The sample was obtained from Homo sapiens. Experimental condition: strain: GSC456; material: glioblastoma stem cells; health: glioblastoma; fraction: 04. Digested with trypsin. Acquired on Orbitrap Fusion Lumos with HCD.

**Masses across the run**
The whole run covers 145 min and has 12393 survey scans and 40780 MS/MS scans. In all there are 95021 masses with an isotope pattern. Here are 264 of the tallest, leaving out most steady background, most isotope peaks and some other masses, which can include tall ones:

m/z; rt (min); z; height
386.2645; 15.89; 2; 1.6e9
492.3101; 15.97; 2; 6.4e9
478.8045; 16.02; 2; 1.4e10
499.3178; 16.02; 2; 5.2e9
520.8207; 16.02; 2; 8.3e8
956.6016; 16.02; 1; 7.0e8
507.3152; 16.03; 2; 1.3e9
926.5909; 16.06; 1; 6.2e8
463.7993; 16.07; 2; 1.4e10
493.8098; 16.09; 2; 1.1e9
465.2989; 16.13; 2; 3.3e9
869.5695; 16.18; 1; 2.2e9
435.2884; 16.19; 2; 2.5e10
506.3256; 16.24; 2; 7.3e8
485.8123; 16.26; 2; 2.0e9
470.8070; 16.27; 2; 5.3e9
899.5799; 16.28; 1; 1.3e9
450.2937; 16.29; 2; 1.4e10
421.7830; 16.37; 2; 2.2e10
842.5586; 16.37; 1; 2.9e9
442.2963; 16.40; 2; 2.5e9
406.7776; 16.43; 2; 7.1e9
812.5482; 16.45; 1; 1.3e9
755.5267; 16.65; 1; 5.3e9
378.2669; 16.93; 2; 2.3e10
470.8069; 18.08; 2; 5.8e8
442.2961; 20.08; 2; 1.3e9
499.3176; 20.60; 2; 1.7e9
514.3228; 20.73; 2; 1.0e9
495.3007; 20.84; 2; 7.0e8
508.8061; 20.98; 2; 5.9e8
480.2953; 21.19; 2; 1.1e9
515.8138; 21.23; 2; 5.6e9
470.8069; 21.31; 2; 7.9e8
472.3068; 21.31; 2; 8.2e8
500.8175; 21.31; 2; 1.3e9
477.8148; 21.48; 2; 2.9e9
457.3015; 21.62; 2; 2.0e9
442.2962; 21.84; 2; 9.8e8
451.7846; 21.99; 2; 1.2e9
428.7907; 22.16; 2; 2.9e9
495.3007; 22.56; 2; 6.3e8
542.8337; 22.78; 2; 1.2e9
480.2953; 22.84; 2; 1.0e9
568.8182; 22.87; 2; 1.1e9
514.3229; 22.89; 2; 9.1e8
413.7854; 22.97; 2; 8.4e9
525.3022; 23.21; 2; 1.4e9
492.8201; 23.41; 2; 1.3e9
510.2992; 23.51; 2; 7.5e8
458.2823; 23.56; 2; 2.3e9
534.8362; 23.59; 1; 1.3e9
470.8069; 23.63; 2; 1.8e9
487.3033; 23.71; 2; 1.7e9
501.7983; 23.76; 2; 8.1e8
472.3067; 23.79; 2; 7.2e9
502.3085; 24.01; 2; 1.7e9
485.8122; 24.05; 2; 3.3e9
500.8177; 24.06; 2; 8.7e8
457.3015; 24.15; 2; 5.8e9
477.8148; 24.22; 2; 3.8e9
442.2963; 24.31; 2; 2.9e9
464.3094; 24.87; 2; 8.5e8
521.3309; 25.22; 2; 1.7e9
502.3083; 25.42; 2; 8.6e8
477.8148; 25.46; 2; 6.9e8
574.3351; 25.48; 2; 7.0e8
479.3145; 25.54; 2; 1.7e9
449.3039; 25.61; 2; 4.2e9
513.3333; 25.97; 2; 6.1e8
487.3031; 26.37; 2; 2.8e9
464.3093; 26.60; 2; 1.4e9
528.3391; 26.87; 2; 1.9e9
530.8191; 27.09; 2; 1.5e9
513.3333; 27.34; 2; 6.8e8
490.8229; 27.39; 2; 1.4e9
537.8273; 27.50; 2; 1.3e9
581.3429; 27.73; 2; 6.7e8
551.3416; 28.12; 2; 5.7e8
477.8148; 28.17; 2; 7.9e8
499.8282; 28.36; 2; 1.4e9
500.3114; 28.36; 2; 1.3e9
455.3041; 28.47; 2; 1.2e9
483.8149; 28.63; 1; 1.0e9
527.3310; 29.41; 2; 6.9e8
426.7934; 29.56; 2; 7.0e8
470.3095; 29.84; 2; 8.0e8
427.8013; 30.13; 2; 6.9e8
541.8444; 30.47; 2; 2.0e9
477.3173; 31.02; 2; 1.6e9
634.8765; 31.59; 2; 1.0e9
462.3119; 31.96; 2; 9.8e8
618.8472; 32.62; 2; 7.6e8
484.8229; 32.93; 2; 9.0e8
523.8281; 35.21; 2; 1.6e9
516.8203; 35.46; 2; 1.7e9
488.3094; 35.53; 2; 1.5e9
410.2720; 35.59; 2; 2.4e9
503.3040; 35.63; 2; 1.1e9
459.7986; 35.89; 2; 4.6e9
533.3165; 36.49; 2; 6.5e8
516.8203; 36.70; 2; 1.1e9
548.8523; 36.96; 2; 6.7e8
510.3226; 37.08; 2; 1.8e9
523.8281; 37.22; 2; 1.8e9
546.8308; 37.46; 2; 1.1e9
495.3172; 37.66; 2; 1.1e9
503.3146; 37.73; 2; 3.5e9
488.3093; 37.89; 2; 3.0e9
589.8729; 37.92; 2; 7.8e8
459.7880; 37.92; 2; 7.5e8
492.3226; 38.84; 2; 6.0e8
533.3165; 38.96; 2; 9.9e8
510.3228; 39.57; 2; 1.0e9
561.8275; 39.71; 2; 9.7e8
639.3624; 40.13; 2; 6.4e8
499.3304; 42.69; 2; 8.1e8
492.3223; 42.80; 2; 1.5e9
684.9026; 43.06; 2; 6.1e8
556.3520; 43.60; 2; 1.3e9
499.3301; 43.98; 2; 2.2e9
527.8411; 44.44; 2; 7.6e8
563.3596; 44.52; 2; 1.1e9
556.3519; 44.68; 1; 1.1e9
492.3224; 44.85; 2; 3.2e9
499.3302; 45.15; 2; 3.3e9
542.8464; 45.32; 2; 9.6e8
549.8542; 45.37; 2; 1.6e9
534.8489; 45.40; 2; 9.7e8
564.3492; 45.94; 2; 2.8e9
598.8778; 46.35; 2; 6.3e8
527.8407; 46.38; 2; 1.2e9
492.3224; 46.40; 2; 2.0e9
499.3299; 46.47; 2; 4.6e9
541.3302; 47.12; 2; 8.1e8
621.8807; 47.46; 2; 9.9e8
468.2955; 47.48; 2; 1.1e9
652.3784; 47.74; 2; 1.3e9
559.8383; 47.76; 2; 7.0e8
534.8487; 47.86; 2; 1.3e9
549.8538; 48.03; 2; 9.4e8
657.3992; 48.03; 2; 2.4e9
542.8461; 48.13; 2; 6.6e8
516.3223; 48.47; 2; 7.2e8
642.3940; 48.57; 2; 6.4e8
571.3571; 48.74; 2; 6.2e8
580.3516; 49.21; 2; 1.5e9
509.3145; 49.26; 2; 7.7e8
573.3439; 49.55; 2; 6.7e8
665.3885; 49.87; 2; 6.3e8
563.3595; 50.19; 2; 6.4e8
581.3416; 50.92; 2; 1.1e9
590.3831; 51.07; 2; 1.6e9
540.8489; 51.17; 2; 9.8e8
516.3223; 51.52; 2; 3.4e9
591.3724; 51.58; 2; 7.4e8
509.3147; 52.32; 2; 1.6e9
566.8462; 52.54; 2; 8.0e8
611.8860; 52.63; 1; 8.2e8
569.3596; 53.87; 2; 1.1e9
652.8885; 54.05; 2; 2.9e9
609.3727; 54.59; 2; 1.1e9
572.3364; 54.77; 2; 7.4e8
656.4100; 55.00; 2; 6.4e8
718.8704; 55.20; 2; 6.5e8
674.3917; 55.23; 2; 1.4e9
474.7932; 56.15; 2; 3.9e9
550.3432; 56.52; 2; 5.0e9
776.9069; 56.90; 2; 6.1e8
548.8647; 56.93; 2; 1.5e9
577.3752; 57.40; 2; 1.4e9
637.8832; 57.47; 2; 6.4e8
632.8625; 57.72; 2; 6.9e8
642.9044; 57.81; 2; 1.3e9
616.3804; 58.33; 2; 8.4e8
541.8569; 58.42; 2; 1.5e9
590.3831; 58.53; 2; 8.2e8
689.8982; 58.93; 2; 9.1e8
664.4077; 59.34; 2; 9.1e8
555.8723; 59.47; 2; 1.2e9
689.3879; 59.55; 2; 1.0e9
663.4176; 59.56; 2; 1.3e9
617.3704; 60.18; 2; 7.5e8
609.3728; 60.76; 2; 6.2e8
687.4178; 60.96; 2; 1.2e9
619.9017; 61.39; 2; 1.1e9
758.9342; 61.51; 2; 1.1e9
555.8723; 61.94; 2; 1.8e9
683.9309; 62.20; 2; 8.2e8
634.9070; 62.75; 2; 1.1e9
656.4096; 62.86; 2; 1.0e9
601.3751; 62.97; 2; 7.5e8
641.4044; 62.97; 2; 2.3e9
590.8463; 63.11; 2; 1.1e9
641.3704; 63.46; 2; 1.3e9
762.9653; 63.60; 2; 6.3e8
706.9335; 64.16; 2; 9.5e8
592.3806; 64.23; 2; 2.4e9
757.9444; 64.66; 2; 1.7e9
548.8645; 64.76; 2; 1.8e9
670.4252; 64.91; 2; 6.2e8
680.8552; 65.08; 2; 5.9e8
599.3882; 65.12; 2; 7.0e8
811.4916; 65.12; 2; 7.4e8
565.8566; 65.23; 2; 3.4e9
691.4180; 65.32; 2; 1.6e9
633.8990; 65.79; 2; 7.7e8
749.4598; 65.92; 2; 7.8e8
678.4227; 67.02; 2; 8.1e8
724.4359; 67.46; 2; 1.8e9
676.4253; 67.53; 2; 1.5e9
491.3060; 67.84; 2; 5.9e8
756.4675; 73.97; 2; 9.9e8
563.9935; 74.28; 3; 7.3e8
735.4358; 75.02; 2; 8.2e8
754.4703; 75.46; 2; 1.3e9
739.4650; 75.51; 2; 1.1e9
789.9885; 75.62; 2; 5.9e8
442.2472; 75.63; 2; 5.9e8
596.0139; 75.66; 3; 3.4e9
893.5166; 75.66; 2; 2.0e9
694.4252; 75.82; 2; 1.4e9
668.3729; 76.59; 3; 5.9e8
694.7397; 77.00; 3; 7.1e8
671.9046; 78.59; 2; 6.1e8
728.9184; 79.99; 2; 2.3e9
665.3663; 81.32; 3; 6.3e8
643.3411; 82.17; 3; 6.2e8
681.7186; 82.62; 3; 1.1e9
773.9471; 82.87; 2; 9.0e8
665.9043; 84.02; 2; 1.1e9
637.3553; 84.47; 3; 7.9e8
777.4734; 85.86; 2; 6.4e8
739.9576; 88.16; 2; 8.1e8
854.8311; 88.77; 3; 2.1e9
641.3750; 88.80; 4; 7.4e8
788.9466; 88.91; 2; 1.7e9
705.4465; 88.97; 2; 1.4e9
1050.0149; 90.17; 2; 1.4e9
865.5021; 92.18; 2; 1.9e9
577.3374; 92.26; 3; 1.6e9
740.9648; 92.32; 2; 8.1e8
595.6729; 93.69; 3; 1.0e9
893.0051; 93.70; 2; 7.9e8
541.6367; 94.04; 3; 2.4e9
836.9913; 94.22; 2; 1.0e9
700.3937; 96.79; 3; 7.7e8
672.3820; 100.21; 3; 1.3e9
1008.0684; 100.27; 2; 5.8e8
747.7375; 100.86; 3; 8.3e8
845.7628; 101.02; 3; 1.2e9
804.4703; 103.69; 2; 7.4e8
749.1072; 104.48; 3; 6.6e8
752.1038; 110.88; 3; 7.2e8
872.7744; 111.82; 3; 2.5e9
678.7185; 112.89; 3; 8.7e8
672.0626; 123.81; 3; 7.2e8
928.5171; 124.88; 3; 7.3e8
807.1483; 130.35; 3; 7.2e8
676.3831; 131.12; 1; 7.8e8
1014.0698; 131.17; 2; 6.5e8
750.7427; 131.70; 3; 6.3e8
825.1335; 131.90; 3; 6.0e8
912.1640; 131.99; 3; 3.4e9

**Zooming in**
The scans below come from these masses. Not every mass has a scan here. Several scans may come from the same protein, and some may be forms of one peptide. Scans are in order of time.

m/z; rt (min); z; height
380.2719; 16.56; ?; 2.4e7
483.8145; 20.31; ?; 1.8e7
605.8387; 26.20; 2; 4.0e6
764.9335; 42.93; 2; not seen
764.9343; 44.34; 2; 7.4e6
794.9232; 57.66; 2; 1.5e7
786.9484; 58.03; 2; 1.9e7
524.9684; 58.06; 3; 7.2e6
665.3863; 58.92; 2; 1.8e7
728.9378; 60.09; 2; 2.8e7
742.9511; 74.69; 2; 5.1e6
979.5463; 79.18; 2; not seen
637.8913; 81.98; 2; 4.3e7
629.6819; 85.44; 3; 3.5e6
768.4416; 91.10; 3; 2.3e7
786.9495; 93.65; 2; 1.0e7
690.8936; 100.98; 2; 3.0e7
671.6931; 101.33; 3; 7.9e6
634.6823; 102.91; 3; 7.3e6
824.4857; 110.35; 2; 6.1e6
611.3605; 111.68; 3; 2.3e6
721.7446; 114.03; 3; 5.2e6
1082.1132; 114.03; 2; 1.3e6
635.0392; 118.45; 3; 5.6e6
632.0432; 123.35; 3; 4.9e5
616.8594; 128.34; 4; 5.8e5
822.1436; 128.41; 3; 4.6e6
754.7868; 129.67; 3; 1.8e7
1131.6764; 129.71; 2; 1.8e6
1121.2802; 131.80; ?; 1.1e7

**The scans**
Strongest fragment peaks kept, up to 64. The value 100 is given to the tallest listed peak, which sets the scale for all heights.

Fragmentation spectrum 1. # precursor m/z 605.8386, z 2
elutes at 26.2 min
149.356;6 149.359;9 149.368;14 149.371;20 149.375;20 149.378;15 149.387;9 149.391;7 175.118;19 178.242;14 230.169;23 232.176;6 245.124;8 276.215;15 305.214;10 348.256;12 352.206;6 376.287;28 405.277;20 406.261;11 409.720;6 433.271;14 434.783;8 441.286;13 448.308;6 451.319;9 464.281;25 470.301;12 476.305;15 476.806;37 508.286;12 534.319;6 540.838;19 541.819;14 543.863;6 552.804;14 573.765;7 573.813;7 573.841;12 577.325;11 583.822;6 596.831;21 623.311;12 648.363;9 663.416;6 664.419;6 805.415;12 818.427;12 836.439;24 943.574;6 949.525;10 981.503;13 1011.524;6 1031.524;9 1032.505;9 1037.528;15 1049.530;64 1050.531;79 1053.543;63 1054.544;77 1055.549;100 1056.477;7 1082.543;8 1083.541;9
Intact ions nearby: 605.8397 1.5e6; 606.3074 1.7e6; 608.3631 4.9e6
Labelled peaks: 175.118 [y(1)]; 805.415 [y(7)]; 406.261 [b(1)]; 534.319 [b(2)]; 648.363 [b(3)]; 836.439 [b(5)]; 949.525 [b(6)]; 245.124 [y(2)-NH3]; 818.427 [b(5)-H2O]; 596.831 [parent-H2O++]; 305.214 [tag ion]
Potential peptides: {"(+304.21)-TQNTSLSR": 0.90}

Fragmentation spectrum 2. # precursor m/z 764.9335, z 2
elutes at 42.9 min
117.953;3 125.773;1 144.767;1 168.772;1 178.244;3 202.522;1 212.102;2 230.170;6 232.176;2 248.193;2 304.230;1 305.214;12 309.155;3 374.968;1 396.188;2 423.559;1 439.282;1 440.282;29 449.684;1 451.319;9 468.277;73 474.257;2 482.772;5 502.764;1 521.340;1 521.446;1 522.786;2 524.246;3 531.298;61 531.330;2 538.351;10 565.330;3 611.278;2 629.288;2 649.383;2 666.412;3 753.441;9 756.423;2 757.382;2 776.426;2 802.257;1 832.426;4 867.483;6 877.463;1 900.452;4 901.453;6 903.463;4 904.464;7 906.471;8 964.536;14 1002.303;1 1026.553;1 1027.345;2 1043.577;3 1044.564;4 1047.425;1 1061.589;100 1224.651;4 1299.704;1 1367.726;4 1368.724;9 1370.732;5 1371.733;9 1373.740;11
Labelled peaks: 451.319 [y(1)]; 538.351 [y(2)]; 666.412 [y(3)]; 753.441 [y(4)]; 867.483 [y(5)]; 964.536 [y(6)]; 482.772 [y(6)++]; 1061.589 [y(7)]; 531.298 [y(7)++]; 468.277 [b(1)]; 565.330 [b(2)]; 776.426 [b(4)]; 649.383 [y(3)-NH3]; 474.257 [y(6)-NH3++]; 1043.577 [y(7)-H2O]; 1044.564 [y(7)-NH3]; 522.786 [y(7)-NH3++]; 440.282 [a(1)]; 756.423 [parent-NH3++]; 212.102 [int(PN)]; 309.155 [int(PPN)]; 396.188 [int(PPNS)]; 524.246 [int(PPNSQ)]; 611.278 [int(PPNSQS)]; 305.214 [tag ion]
Potential peptides: {"(+304.21)-YPPNSQSK(+304.21)": 0.99}

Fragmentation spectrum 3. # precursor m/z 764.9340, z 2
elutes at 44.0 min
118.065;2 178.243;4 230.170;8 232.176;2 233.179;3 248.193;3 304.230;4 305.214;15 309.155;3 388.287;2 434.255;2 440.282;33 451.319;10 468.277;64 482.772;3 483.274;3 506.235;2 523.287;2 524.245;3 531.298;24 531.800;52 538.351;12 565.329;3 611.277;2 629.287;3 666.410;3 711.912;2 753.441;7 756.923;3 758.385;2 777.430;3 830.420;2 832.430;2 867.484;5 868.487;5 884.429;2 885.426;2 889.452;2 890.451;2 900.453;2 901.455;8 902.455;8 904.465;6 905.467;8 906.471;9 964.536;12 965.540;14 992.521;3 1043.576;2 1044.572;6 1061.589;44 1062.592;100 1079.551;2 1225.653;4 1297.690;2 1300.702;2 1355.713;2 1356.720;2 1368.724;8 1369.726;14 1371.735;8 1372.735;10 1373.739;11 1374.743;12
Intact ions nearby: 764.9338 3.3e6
The same precursor as scan 2. Recurring here: scan 2's y(2), y(3), y(4), y(5), y(6), y(6)++, y(7) and y(7)++.
Labelled peaks: 451.319 [y(1)]; 538.351 [y(2)]; 666.410 [y(3)]; 753.441 [y(4)]; 867.484 [y(5)]; 964.536 [y(6)]; 482.772 [y(6)++]; 1061.589 [y(7)]; 531.298 [y(7)++]; 468.277 [b(1)]; 565.329 [b(2)]; 1043.576 [y(7)-H2O]; 1044.572 [y(7)-NH3]; 440.282 [a(1)]; 309.155 [int(PPN)]; 524.245 [int(PPNSQ)]; 611.277 [int(PPNSQS)]; 305.214 [tag ion]; 868.487 [y(5) 13C]; 965.540 [y(6) 13C]
Potential peptides: {"(+304.21)-YPPNSQSK(+304.21)": 0.99}

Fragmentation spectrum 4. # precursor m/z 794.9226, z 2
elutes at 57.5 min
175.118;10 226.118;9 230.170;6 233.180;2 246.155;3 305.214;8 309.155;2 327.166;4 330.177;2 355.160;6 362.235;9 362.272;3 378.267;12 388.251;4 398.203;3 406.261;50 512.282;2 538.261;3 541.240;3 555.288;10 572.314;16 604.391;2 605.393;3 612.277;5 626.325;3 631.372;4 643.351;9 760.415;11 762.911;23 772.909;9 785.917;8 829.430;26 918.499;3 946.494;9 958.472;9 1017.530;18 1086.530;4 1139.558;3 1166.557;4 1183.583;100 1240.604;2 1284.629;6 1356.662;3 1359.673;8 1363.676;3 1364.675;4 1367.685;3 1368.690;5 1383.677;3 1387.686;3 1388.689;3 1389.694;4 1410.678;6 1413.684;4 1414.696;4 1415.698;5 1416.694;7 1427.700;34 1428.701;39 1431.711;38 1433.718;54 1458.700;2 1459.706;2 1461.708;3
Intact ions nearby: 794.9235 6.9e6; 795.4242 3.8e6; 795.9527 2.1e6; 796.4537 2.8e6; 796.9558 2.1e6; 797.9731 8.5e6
Labelled peaks: 175.118 [y(1)]; 246.155 [y(2)]; 572.314 [y(5)]; 643.351 [y(6)]; 829.430 [y(7)]; 958.472 [y(8)]; 1086.530 [y(9)]; 1183.583 [y(10)]; 406.261 [b(1)]; 631.372 [b(3)]; 760.415 [b(4)]; 946.494 [b(5)]; 1017.530 [b(6)]; 330.177 [y(3)-NH3]; 555.288 [y(5)-NH3]; 626.325 [y(6)-NH3]; 1166.557 [y(10)-NH3]; 378.267 [a(1)]; 918.499 [a(5)]; 785.917 [parent-H2O++]; 226.118 [int(PQ)]; 309.155 [int(PQT-H2O)]; 327.166 [int(PQT)]; 355.160 [int(PQE)]; 398.203 [int(APQT)]; 541.240 [int(PQEW)]; 612.277 [int(PQEWA)]; 305.214 [tag ion]
Potential peptides: {"(+304.21)-TPQEWAPQTAR": 0.99}

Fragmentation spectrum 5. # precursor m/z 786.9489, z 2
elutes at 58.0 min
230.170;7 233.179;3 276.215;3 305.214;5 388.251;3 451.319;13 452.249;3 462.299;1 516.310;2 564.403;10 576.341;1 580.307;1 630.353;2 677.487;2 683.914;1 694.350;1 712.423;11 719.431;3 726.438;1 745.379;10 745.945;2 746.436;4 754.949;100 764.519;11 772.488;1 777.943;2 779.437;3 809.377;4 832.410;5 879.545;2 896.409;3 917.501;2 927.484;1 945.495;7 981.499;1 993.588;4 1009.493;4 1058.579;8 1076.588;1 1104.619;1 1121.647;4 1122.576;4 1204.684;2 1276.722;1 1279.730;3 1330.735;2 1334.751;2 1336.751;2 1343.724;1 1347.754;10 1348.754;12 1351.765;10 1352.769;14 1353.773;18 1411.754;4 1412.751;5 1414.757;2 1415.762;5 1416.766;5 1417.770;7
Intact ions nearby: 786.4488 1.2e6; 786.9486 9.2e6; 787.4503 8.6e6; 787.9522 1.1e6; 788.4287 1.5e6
Labelled peaks: 451.319 [y(1)]; 564.403 [y(2)]; 677.487 [y(3)]; 764.519 [y(4)]; 879.545 [y(5)]; 993.588 [y(6)]; 1121.647 [y(7)]; 452.249 [b(1)]; 580.307 [b(2)]; 694.350 [b(3)]; 809.377 [b(4)]; 896.409 [b(5)]; 1009.493 [b(6)]; 1122.576 [b(7)]; 1104.619 [y(7)-NH3]; 516.310 [b(2)-CH4SO]; 630.353 [b(3)-CH4SO]; 745.379 [b(4)-CH4SO]; 832.410 [b(5)-CH4SO]; 945.495 [b(6)-CH4SO]; 1058.579 [b(7)-CH4SO]; 981.499 [a(6)]; 754.949 [parent-CH4SO++]; 777.943 [parent-H2O++]; 305.214 [tag ion]
Potential peptides: {"(+304.21)-M(+15.99)QNDSILK(+304.21)": 0.99}

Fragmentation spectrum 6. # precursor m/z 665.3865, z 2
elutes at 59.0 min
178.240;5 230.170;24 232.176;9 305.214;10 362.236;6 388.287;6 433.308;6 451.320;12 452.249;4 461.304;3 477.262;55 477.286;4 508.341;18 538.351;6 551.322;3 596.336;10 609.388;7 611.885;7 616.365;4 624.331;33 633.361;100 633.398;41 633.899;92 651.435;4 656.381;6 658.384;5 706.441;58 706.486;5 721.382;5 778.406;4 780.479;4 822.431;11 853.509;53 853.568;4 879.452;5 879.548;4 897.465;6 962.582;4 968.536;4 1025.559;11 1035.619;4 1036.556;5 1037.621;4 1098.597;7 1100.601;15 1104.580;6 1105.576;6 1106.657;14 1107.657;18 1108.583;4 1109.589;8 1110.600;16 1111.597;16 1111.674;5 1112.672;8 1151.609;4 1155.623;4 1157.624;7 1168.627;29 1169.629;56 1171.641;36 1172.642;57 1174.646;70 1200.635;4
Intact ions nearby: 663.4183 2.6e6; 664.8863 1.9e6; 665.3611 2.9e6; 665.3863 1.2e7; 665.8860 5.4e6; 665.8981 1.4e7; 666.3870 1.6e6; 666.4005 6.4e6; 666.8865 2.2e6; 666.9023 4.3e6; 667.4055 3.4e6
Labelled peaks: 451.320 [y(1)]; 508.341 [y(2)]; 609.388 [y(3)]; 706.441 [y(4)]; 853.509 [y(5)]; 968.536 [y(6)]; 362.236 [b(1)]; 477.262 [b(2)]; 624.331 [b(3)]; 721.382 [b(4)]; 822.431 [b(5)]; 879.452 [b(6)]; 433.308 [y(1)-H2O]; 596.336 [a(3)]; 656.381 [parent-H2O++]; 305.214 [tag ion]
Potential peptides: {"(+304.21)-GDFPTGK(+304.21)": 0.99}

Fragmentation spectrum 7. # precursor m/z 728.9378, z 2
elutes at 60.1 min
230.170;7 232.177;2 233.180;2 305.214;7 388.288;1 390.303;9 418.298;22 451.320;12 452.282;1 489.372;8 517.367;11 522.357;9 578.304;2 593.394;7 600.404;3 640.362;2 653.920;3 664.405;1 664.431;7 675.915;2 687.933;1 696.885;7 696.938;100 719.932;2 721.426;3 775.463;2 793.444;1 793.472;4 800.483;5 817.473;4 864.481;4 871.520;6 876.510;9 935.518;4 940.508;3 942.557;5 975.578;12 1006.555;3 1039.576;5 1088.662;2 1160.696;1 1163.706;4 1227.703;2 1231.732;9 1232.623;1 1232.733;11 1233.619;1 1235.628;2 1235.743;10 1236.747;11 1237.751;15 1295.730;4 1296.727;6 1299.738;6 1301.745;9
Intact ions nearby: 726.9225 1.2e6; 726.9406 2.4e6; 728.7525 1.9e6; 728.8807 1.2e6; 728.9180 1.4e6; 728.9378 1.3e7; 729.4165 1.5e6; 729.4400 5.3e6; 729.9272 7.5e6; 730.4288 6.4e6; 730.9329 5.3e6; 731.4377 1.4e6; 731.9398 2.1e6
Labelled peaks: 451.320 [y(1)]; 522.357 [y(2)]; 593.394 [y(3)]; 664.431 [y(4)]; 793.472 [y(5)]; 940.508 [y(6)]; 1039.576 [y(7)]; 418.298 [b(1)]; 517.367 [b(2)]; 664.405 [b(3)]; 793.444 [b(4)]; 864.481 [b(5)]; 935.518 [b(6)]; 1006.555 [b(7)]; 775.463 [y(5)-H2O]; 876.510 [y(6)-CH4SO]; 975.578 [y(7)-CH4SO]; 600.404 [b(3)-CH4SO]; 800.483 [b(5)-CH4SO]; 871.520 [b(6)-CH4SO]; 942.557 [b(7)-CH4SO]; 390.303 [a(1)]; 489.372 [a(2)]; 696.938 [parent-CH4SO++]; 719.932 [parent-H2O++]; 305.214 [tag ion]
Potential peptides: {"(+304.21)-IVM(+15.99)EAAAK(+304.21)": 0.99}

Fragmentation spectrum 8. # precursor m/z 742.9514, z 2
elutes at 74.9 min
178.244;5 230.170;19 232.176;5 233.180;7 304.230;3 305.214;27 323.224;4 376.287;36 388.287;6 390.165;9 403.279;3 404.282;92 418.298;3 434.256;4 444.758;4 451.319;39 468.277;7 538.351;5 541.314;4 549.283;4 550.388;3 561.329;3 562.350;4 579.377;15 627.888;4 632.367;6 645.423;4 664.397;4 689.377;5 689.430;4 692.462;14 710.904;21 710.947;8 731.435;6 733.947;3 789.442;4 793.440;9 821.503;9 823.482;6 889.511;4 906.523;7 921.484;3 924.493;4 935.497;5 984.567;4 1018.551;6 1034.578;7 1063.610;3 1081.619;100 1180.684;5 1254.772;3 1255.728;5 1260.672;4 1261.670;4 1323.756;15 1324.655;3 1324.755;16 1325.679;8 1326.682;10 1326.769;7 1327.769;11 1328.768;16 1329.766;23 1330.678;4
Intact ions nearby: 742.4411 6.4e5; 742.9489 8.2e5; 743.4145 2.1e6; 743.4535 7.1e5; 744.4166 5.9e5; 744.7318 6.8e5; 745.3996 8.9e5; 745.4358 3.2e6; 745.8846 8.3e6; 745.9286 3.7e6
Labelled peaks: 451.319 [y(1)]; 579.377 [y(2)]; 692.462 [y(3)]; 821.503 [y(4)]; 984.567 [y(5)]; 1081.619 [y(6)]; 541.314 [y(6)++]; 404.282 [b(1)]; 664.397 [b(3)]; 793.440 [b(4)]; 906.523 [b(5)]; 1034.578 [b(6)]; 562.350 [y(2)-NH3]; 1063.610 [y(6)-H2O]; 376.287 [a(1)]; 733.947 [parent-H2O++]; 390.165 [int(PYE)]; 305.214 [tag ion]
Potential peptides: {"(+304.21)-VPYEIQK(+304.21)": 0.99}

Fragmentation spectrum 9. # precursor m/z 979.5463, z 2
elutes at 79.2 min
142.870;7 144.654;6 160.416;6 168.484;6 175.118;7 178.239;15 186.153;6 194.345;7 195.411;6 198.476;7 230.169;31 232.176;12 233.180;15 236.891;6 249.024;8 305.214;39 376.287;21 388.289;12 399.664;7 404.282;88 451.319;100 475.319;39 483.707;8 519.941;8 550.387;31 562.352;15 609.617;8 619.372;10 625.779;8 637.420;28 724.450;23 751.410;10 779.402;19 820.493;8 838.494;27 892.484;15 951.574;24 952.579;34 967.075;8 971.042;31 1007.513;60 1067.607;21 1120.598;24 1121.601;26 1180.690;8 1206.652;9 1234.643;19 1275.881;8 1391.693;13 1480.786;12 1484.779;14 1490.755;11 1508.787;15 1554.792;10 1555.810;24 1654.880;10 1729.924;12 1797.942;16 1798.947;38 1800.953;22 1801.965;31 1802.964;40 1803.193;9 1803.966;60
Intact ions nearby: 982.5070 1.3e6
Labelled peaks: 451.319 [y(1)]; 550.387 [y(2)]; 637.420 [y(3)]; 724.450 [y(4)]; 838.494 [y(5)]; 951.574 [y(6)]; 404.282 [b(1)]; 475.319 [b(2)]; 562.352 [b(3)]; 619.372 [b(4)]; 779.402 [b(5)]; 892.484 [b(6)]; 1007.513 [b(7)]; 1120.598 [b(8)]; 1234.643 [b(9)]; 1490.755 [b(12)-NH3]; 376.287 [a(1)]; 751.410 [a(5)]; 1206.652 [a(9)]; 305.214 [tag ion]; 1121.601 [b(8) 13C]
Potential peptides: {"(+304.21)-VASGC(+57.02)LDINSSVK(+304.21)": 0.99}

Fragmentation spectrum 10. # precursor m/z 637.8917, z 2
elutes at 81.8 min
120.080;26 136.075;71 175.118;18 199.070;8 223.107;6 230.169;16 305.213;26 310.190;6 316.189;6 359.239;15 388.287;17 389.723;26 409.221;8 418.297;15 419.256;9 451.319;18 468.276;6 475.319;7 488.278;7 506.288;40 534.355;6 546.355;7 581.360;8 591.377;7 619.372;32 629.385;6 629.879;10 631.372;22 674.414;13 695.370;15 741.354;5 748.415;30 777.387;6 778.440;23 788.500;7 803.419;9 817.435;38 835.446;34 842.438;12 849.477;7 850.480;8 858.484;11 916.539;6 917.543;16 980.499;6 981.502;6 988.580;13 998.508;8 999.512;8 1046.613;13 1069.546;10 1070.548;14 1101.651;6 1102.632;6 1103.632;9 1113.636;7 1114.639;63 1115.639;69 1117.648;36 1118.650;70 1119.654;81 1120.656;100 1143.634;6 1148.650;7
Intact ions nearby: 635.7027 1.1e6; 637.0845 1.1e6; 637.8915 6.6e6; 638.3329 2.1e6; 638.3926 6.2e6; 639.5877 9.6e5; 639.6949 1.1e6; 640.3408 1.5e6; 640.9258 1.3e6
Labelled peaks: 175.118 [y(1)]; 359.239 [y(3)]; 488.278 [y(4)]; 418.297 [b(1)]; 546.355 [b(2)]; 674.414 [b(3)]; 916.539 [b(5)]; 305.213 [tag ion]
Potential peptides: {"(+304.21)-LQQLEALR": 0.90}

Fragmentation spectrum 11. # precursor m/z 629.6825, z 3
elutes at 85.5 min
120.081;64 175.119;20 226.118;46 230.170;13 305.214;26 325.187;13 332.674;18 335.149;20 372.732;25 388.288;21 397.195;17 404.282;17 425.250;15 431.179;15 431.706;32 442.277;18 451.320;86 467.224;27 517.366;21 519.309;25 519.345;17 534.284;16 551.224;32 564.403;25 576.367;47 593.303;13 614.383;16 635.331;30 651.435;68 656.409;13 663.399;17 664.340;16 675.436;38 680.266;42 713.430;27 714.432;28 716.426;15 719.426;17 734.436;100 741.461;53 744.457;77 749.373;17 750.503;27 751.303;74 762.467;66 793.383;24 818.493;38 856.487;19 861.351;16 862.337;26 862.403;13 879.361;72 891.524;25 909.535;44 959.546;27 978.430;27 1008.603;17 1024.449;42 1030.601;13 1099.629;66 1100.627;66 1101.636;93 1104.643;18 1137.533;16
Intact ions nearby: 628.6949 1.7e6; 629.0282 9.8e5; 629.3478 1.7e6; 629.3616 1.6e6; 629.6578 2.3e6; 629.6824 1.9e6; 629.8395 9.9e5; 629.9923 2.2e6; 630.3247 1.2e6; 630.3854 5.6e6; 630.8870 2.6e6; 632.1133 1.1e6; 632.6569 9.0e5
Labelled peaks: 451.320 [y(1)]; 564.403 [y(2)]; 651.435 [y(3)]; 750.503 [y(4)]; 593.303 [b(2)]; 664.340 [b(3)]; 793.383 [b(4)]; 1024.449 [b(6)]; 1137.533 [b(7)]; 305.214 [tag ion]
Potential peptides: {"(+304.21)-QC(+57.02)AEC(+57.02)ALVSLK(+304.21)": 0.99}

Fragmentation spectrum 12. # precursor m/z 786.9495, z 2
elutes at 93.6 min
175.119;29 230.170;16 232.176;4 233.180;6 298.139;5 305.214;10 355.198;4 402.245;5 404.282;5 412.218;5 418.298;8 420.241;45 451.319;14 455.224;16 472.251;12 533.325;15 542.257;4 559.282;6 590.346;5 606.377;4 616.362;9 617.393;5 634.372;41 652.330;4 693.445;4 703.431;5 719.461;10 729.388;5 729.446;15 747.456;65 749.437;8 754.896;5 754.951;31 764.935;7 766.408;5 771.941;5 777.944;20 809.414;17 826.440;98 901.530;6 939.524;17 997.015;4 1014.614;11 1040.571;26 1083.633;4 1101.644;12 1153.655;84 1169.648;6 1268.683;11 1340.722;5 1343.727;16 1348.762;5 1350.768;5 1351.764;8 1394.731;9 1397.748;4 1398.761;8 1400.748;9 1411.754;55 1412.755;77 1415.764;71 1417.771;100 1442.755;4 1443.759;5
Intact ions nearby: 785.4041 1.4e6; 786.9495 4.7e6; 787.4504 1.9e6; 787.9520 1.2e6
Labelled peaks: 175.119 [y(1)]; 472.251 [y(4)]; 559.282 [y(5)]; 729.388 [y(7)]; 826.440 [y(8)]; 939.524 [y(9)]; 1040.571 [y(10)]; 1153.655 [y(11)]; 420.241 [b(1)]; 533.325 [b(2)]; 634.372 [b(3)]; 747.456 [b(4)]; 901.530 [b(6)]; 1014.614 [b(7)]; 1101.644 [b(8)]; 455.224 [y(4)-NH3]; 542.257 [y(5)-NH3]; 809.414 [y(8)-NH3]; 616.362 [b(3)-H2O]; 729.446 [b(4)-H2O]; 1083.633 [b(8)-H2O]; 606.377 [a(3)]; 719.461 [a(4)]; 777.944 [parent-H2O++]; 298.139 [int(PAE)]; 355.198 [int(PGLS)]; 305.214 [tag ion]
Potential peptides: {"(+304.21)-DLTIPGLSPAER": 0.99}

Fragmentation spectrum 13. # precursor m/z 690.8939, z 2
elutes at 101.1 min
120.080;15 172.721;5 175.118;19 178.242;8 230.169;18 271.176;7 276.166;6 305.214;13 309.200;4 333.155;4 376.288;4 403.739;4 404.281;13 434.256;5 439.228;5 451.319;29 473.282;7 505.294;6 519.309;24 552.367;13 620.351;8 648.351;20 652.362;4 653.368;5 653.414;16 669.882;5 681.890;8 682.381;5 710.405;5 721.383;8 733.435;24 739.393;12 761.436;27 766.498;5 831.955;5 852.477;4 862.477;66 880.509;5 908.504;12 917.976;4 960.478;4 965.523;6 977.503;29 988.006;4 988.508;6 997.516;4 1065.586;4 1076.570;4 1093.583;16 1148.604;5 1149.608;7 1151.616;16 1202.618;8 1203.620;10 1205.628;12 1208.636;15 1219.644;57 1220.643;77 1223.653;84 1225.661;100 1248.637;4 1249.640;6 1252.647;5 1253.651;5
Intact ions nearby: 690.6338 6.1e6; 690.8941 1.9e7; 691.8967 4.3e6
Labelled peaks: 175.118 [y(1)]; 473.282 [y(4)]; 620.351 [y(5)]; 733.435 [y(6)]; 862.477 [y(7)]; 977.503 [y(8)]; 404.281 [b(1)]; 519.309 [b(2)]; 648.351 [b(3)]; 761.436 [b(4)]; 908.504 [b(5)]; 965.523 [b(6)]; 1093.583 [b(7)]; 271.176 [y(2)-NH3]; 960.478 [y(8)-NH3]; 376.288 [a(1)]; 880.509 [a(5)]; 1065.586 [a(7)]; 681.890 [parent-H2O++]; 682.381 [parent-NH3++]; 333.155 [int(FGQ)]; 120.080 [imm(F)]; 305.214 [tag ion]
Potential peptides: {"(+304.21)-VDEIFGQLR": 0.99}
Looks chimeric with: (+304.21)-EAFSLFDK(+304.21)DGDGTITTK(+304.21) (4+), giving 451.319 [y(1)]; 505.294 [b(2)]; 552.367 [y(2)]; 652.362 [b(3)]; 653.414 [y(3)]; 739.393 [b(4)]; 766.498 [y(4)]; 852.477 [b(5)]

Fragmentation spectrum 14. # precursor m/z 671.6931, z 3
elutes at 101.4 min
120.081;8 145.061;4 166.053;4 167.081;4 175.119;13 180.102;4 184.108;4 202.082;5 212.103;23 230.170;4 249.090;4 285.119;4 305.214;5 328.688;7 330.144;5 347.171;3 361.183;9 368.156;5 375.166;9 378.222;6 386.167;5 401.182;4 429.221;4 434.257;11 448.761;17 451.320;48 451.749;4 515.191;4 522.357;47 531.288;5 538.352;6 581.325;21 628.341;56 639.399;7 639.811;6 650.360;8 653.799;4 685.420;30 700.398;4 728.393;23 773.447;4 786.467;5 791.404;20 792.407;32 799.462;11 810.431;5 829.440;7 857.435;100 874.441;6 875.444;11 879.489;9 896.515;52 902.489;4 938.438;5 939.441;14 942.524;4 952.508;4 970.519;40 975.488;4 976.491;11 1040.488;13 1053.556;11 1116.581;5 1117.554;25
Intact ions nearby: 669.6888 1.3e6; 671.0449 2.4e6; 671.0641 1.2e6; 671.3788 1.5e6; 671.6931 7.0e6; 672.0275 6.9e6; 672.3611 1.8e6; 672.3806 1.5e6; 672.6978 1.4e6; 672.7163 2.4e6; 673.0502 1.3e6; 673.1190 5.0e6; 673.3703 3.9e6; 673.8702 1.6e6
Labelled peaks: 451.320 [y(1)]; 522.357 [y(2)]; 685.420 [y(3)]; 799.462 [y(4)]; 896.515 [y(5)]; 448.761 [y(5)++]; 434.257 [b(1)]; 581.325 [b(2)]; 728.393 [b(3)]; 857.435 [b(4)]; 970.519 [b(5)]; 1117.554 [b(6)]; 879.489 [y(5)-NH3]; 952.508 [b(5)-H2O]; 1053.556 [b(6)-CH4SO]; 700.398 [a(3)]; 829.440 [a(4)]; 942.524 [a(5)]; 650.360 [parent-CH4SO+++]; 184.108 [int(PN-CO)]; 212.103 [int(PN)]; 375.166 [int(PNY)]; 120.081 [imm(F)]; 305.214 [tag ion]
Potential peptides: {"(+304.21)-EFFEIM(+15.99)PNYAK(+304.21)": 0.99}

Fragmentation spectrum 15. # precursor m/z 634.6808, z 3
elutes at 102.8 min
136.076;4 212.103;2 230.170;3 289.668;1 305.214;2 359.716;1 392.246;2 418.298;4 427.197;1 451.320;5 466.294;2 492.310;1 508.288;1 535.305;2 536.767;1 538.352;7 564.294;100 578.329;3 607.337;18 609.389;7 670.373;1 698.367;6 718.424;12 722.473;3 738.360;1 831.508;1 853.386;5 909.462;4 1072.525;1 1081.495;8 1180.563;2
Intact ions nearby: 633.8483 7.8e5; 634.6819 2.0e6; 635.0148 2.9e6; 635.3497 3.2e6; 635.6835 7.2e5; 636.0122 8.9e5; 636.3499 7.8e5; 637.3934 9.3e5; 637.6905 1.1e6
Labelled peaks: 451.320 [y(1)]; 538.352 [y(2)]; 609.389 [y(3)]; 722.473 [y(4)]; 418.298 [b(1)]; 578.329 [b(2)]; 738.360 [b(3)]; 853.386 [b(4)]; 1081.495 [b(6)]; 1180.563 [b(7)]; 305.214 [tag ion]
Potential peptides: {"(+304.21)-IC(+57.02)C(+57.02)DLDVLASK(+304.21)": 0.99}

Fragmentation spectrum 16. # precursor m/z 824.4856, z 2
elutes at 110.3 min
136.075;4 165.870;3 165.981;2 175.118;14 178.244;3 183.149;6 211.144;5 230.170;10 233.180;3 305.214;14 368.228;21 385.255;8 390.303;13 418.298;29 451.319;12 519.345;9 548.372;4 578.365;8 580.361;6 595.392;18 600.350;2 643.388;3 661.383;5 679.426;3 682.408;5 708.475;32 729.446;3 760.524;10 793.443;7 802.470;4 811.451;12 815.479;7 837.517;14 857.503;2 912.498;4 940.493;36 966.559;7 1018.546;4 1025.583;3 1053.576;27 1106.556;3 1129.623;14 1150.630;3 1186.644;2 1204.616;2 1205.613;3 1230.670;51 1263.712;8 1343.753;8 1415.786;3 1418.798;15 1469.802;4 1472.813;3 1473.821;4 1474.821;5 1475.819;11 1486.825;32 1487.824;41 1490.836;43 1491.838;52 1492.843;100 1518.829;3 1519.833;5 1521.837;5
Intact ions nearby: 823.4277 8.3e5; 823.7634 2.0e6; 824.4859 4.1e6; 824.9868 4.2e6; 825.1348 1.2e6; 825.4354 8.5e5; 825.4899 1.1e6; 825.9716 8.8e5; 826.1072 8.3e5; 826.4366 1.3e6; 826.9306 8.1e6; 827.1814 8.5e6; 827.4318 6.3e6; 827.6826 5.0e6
Labelled peaks: 175.118 [y(1)]; 385.255 [y(3)]; 595.392 [y(5)]; 708.475 [y(6)]; 837.517 [y(7)]; 966.559 [y(8)]; 1129.623 [y(9)]; 1230.670 [y(10)]; 418.298 [b(1)]; 519.345 [b(2)]; 682.408 [b(3)]; 811.451 [b(4)]; 940.493 [b(5)]; 1053.576 [b(6)]; 1150.630 [b(7)]; 1263.712 [b(8)]; 368.228 [y(3)-NH3]; 578.365 [y(5)-NH3]; 793.443 [b(4)-H2O]; 390.303 [a(1)]; 912.498 [a(5)]; 1025.583 [a(6)]; 815.479 [parent-H2O++]; 183.149 [int(IP-CO)]; 211.144 [int(IP)]; 136.075 [imm(Y)]; 305.214 [tag ion]
Potential peptides: {"(+304.21)-ITYEEIPLPIR": 0.99}

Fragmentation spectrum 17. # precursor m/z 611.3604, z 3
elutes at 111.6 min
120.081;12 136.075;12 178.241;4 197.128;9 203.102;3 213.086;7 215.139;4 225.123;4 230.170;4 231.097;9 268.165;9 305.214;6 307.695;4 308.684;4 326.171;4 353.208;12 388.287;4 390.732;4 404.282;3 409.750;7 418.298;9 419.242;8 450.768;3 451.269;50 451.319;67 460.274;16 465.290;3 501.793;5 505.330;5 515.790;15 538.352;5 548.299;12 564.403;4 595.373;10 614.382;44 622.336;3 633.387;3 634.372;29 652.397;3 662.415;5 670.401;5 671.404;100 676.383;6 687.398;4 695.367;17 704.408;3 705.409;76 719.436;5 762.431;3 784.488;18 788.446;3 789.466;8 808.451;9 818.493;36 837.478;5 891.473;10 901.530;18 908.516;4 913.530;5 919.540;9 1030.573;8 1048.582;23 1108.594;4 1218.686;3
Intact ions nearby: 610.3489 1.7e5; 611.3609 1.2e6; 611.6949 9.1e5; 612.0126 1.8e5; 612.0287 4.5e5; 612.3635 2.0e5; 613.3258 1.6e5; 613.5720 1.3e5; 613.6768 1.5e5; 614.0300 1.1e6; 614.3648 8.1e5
Labelled peaks: 451.319 [y(1)]; 614.382 [y(2)]; 307.695 [y(2)++]; 671.404 [y(3)]; 784.488 [y(4)]; 913.530 [y(5)]; 418.298 [b(1)]; 505.330 [b(2)]; 634.372 [b(3)]; 705.409 [b(4)]; 818.493 [b(5)]; 919.540 [b(6)]; 1048.582 [b(7)]; 1218.686 [b(9)]; 687.398 [b(4)-H2O]; 901.530 [b(6)-H2O]; 1030.573 [b(7)-H2O]; 197.128 [int(LT-H2O)]; 203.102 [int(TE-CO)]; 213.086 [int(TE-H2O)]; 215.139 [int(LT)]; 231.097 [int(TE)]; 136.075 [imm(Y)]; 305.214 [tag ion]
Potential peptides: {"(+304.21)-LSEALTELGYK(+304.21)": 0.99}

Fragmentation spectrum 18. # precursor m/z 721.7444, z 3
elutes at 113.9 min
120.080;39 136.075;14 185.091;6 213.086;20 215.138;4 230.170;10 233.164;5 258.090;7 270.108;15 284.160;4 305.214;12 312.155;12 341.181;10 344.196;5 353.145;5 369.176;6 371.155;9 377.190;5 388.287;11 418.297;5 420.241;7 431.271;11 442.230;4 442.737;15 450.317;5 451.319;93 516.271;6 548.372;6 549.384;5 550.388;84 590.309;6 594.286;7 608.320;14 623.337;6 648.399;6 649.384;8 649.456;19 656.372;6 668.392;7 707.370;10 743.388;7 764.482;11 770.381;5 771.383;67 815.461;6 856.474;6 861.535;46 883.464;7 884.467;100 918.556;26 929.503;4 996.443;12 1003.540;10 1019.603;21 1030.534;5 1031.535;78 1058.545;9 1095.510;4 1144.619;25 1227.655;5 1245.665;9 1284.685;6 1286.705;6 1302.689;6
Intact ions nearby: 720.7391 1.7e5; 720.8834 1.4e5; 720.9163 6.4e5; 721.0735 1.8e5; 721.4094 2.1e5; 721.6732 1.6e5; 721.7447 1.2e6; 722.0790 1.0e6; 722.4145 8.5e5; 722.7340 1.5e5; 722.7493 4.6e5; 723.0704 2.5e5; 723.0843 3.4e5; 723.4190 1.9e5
Labelled peaks: 451.319 [y(1)]; 550.388 [y(2)]; 649.456 [y(3)]; 764.482 [y(4)]; 861.535 [y(5)]; 431.271 [y(5)++]; 918.556 [y(6)]; 1019.603 [y(7)]; 420.241 [b(1)]; 608.320 [b(3)]; 771.383 [b(4)]; 884.467 [b(5)]; 1031.535 [b(6)]; 1144.619 [b(7)]; 1245.665 [b(8)]; 1302.689 [b(9)]; 590.309 [b(3)-H2O]; 1227.655 [b(8)-H2O]; 1284.685 [b(9)-H2O]; 743.388 [a(4)]; 856.474 [a(5)]; 1003.540 [a(6)]; 185.091 [int(PD-CO)]; 213.086 [int(PD)]; 215.138 [int(IT)]; 270.108 [int(GPD)]; 312.155 [int(PDV)]; 369.176 [int(GPDV)]; 371.155 [int(TGPD)]; 120.080 [imm(F)]; 136.075 [imm(Y)]; 305.214 [tag ion]
Potential peptides: {"(+304.21)-DTSYLFITGPDVVK(+304.21)": 0.99}

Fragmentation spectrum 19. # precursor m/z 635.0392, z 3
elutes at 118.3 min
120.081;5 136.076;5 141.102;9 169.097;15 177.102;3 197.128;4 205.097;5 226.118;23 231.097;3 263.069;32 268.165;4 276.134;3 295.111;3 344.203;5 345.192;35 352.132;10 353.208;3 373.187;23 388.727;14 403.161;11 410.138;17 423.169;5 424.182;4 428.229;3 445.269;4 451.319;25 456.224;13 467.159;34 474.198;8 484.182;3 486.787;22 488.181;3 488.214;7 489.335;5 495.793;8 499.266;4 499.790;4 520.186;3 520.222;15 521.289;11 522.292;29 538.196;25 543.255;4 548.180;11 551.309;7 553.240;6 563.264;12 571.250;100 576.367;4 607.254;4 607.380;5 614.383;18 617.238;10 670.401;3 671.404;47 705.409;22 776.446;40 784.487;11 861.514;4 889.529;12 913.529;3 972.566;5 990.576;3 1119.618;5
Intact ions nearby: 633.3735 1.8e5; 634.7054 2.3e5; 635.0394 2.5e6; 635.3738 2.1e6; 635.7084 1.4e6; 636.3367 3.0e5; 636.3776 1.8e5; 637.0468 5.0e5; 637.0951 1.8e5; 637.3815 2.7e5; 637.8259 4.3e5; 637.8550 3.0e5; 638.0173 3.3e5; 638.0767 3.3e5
Against scan 17, the neutral mass is about 71.04 Da heavier. Shared peaks include scan 17's y(1), y(2), y(3), y(4) and y(5). Moved by the same mass: that scan's b(1) to 489.335 (b(2) here), b(2) to 576.367 (b(3) here), b(3) to 705.409 (b(4) here), b(4) to 776.446 (b(5) here), b(5) to 889.529 (b(6) here).
Labelled peaks: 451.319 [y(1)]; 614.383 [y(2)]; 671.404 [y(3)]; 784.487 [y(4)]; 913.529 [y(5)]; 489.335 [b(2)]; 576.367 [b(3)]; 705.409 [b(4)]; 776.446 [b(5)]; 889.529 [b(6)]; 990.576 [b(7)]; 1119.618 [b(8)]; 972.566 [b(7)-H2O]; 136.076 [imm(Y)]
Potential peptides: {"(+304.21)-ALSEALTELGYK(+304.21)": 0.99}

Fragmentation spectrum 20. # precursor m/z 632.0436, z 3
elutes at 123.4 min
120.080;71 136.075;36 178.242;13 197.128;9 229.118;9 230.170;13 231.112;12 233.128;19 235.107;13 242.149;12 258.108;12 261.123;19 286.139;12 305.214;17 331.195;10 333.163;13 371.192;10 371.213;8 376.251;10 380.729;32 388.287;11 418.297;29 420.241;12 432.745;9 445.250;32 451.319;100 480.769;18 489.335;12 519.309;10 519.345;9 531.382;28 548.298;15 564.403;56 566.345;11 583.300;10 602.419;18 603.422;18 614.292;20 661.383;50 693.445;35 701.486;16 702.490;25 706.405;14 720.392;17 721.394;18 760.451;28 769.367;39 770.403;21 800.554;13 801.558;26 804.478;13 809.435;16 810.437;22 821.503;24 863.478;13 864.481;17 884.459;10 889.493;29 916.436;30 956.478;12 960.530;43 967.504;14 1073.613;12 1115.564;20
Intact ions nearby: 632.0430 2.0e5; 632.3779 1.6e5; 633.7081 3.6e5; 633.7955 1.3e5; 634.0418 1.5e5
Labelled peaks: 451.319 [y(1)]; 564.403 [y(2)]; 693.445 [y(3)]; 821.503 [y(4)]; 548.298 [b(2)]; 661.383 [b(3)]; 760.451 [b(4)]; 889.493 [b(5)]; 960.530 [b(6)]; 1073.613 [b(7)]; 804.478 [y(4)-NH3]; 371.192 [int(LQE)]; 305.214 [tag ion]
Potential peptides: {"(+304.21)-ENLVEALQELK(+304.21)": 0.99}

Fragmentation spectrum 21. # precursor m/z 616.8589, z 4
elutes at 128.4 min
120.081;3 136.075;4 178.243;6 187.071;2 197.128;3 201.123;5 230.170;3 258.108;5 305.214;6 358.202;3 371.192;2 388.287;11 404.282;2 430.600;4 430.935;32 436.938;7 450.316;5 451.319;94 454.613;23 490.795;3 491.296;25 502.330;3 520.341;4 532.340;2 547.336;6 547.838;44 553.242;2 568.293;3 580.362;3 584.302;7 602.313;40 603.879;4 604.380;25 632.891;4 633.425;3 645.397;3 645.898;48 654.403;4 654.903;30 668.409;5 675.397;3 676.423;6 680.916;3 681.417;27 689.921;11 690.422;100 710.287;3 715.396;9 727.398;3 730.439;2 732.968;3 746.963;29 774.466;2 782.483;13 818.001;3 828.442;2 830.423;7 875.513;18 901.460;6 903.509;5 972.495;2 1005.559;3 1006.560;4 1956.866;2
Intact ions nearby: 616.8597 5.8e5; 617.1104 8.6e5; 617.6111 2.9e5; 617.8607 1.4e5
Labelled peaks: 451.319 [y(1)]; 602.313 [y(2)]; 715.396 [y(3)]; 358.202 [y(3)++]; 830.423 [y(4)]; 901.460 [y(5)]; 972.495 [y(6)]; 491.296 [b(3)++]; 547.838 [b(4)++]; 604.380 [b(5)++]; 654.903 [b(6)++]; 690.422 [b(7)++]; 746.963 [b(8)++]; 782.483 [b(9)++]; 818.001 [b(10)++]; 875.513 [b(11)++]; 584.302 [y(2)-H2O]; 645.898 [b(6)-H2O++]; 681.417 [b(7)-H2O++]; 187.071 [int(AD)]; 258.108 [int(AAD)]; 371.192 [int(IAAD)]; 305.214 [tag ion]
Potential peptides: {"(+304.21)-EK(+304.21)DILTAIAADLC(+47.98)K(+304.21)": 0.90}

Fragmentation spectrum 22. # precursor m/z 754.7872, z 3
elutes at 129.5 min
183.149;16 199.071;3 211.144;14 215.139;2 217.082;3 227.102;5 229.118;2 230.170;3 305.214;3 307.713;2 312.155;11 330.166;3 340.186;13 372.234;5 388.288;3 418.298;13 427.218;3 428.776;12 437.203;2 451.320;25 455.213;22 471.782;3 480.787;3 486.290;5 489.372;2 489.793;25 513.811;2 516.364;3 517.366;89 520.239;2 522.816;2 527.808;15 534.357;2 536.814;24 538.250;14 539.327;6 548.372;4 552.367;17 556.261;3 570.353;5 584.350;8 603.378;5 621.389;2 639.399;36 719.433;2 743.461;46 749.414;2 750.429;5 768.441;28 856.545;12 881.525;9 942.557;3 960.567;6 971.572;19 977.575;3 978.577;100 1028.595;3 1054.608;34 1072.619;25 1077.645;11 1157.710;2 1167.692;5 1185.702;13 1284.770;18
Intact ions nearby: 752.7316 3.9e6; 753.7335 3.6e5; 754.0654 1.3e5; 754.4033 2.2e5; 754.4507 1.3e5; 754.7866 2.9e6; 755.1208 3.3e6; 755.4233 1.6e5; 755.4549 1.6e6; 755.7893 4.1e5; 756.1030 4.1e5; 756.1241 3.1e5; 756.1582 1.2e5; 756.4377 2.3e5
Labelled peaks: 451.320 [y(1)]; 552.367 [y(2)]; 639.399 [y(3)]; 768.441 [y(4)]; 881.525 [y(5)]; 978.577 [y(6)]; 489.793 [y(6)++]; 1077.645 [y(7)]; 539.327 [y(7)++]; 418.298 [b(1)]; 517.366 [b(2)]; 743.461 [b(4)]; 856.545 [b(5)]; 971.572 [b(6)]; 1072.619 [b(7)]; 1185.702 [b(8)]; 1284.770 [b(9)]; 534.357 [y(2)-H2O]; 621.389 [y(3)-H2O]; 750.429 [y(4)-H2O]; 960.567 [y(6)-H2O]; 480.787 [y(6)-H2O++]; 1054.608 [b(7)-H2O]; 1167.692 [b(8)-H2O]; 489.372 [a(2)]; 1157.710 [a(8)]; 183.149 [int(PL-CO)]; 199.071 [int(DT-H2O)]; 211.144 [int(PL)]; 215.139 [int(TI)]; 217.082 [int(DT)]; 227.102 [int(PE)]; 229.118 [int(LD)]; 312.155 [int(LDT-H2O)]; 330.166 [int(LDT)]; 340.186 [int(PEL)]; 427.218 [int(PLES)]; 455.213 [int(PELD)]; 556.261 [int(PELDT)]; 305.214 [tag ion]
Potential peptides: {"(+304.21)-LVPELDTIVPLESTK(+304.21)": 0.99}

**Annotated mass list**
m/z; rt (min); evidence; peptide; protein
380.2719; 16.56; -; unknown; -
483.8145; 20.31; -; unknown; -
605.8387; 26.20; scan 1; (+304.21)-TQNTSLSR; ACAD11
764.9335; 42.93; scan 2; (+304.21)-YPPNSQSK(+304.21); ALDH3A2
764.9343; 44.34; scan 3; (+304.21)-YPPNSQSK(+304.21); ALDH3A2
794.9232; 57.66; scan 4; (+304.21)-TPQEWAPQTAR; TOR1AIP1
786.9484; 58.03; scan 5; (+304.21)-M(+15.99)QNDSILK(+304.21); TOR1AIP1
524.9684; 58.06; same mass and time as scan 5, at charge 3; (+304.21)-M(+15.99)QNDSILK(+304.21); TOR1AIP1
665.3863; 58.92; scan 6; (+304.21)-GDFPTGK(+304.21); THRAP3
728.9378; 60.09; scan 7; (+304.21)-IVM(+15.99)EAAAK(+304.21); ALDH3A2
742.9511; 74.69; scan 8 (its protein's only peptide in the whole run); (+304.21)-VPYEIQK(+304.21); NMI (rests on one peptide)
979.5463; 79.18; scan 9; (+304.21)-VASGC(+57.02)LDINSSVK(+304.21); PCCB
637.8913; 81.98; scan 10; (+304.21)-LQQLEALR; ALDH3A2
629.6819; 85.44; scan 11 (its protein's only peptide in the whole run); (+304.21)-QC(+57.02)AEC(+57.02)ALVSLK(+304.21); ZFYVE21 (rests on one peptide)
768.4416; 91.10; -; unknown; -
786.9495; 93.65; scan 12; (+304.21)-DLTIPGLSPAER; ACAD11
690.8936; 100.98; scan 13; (+304.21)-VDEIFGQLR; GAR1
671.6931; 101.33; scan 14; (+304.21)-EFFEIM(+15.99)PNYAK(+304.21); PCCB
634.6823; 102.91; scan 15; (+304.21)-IC(+57.02)C(+57.02)DLDVLASK(+304.21); PCCB
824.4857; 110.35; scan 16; (+304.21)-ITYEEIPLPIR; CLN5
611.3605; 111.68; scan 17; (+304.21)-LSEALTELGYK(+304.21); SHMT1
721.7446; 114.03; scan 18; (+304.21)-DTSYLFITGPDVVK(+304.21); PCCB
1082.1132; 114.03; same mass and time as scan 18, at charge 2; (+304.21)-DTSYLFITGPDVVK(+304.21); PCCB
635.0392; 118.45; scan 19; (+304.21)-ALSEALTELGYK(+304.21); SHMT1
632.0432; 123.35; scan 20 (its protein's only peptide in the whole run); (+304.21)-ENLVEALQELK(+304.21); TCEANC2 (rests on one peptide)
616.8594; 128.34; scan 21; (+304.21)-EK(+304.21)DILTAIAADLC(+47.98)K(+304.21); ALDH3A2
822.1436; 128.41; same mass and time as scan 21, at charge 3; (+304.21)-EK(+304.21)DILTAIAADLC(+47.98)K(+304.21); ALDH3A2
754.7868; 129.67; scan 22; (+304.21)-LVPELDTIVPLESTK(+304.21); PCCB
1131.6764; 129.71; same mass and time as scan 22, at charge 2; (+304.21)-LVPELDTIVPLESTK(+304.21); PCCB
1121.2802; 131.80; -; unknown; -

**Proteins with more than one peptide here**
- Scans 1 and 12: 2 peptides of Acyl-CoA dehydrogenase family member 11 (ACAD11, Q709F0). These scans cover residues 131-142 and 556-563 of its 780 residues.
- Scans 2, 3, 7, 10 and 21: 4 peptides of Aldehyde dehydrogenase family 3 member A2 (ALDH3A2, P51648). These scans cover residues 24-31, 38-51, 192-199 and 440-447 of its 485 residues.
- Scans 4 and 5: 2 peptides of Torsin-1A-interacting protein 1 (TOR1AIP1, Q5JTV8). These scans cover residues 286-296 and 301-308 of its 583 residues.
- Scans 9, 14, 15, 18 and 22: 5 peptides of Propionyl-CoA carboxylase beta chain, mitochondrial (PCCB, P05166). These scans cover residues 219-232, 298-312, 328-338, 361-373 and 515-525 of its 539 residues.
- Scans 17 and 19: 2 peptides of Serine hydroxymethyltransferase, cytosolic (SHMT1, P34896). These scans cover residues 337-348 of its 483 residues.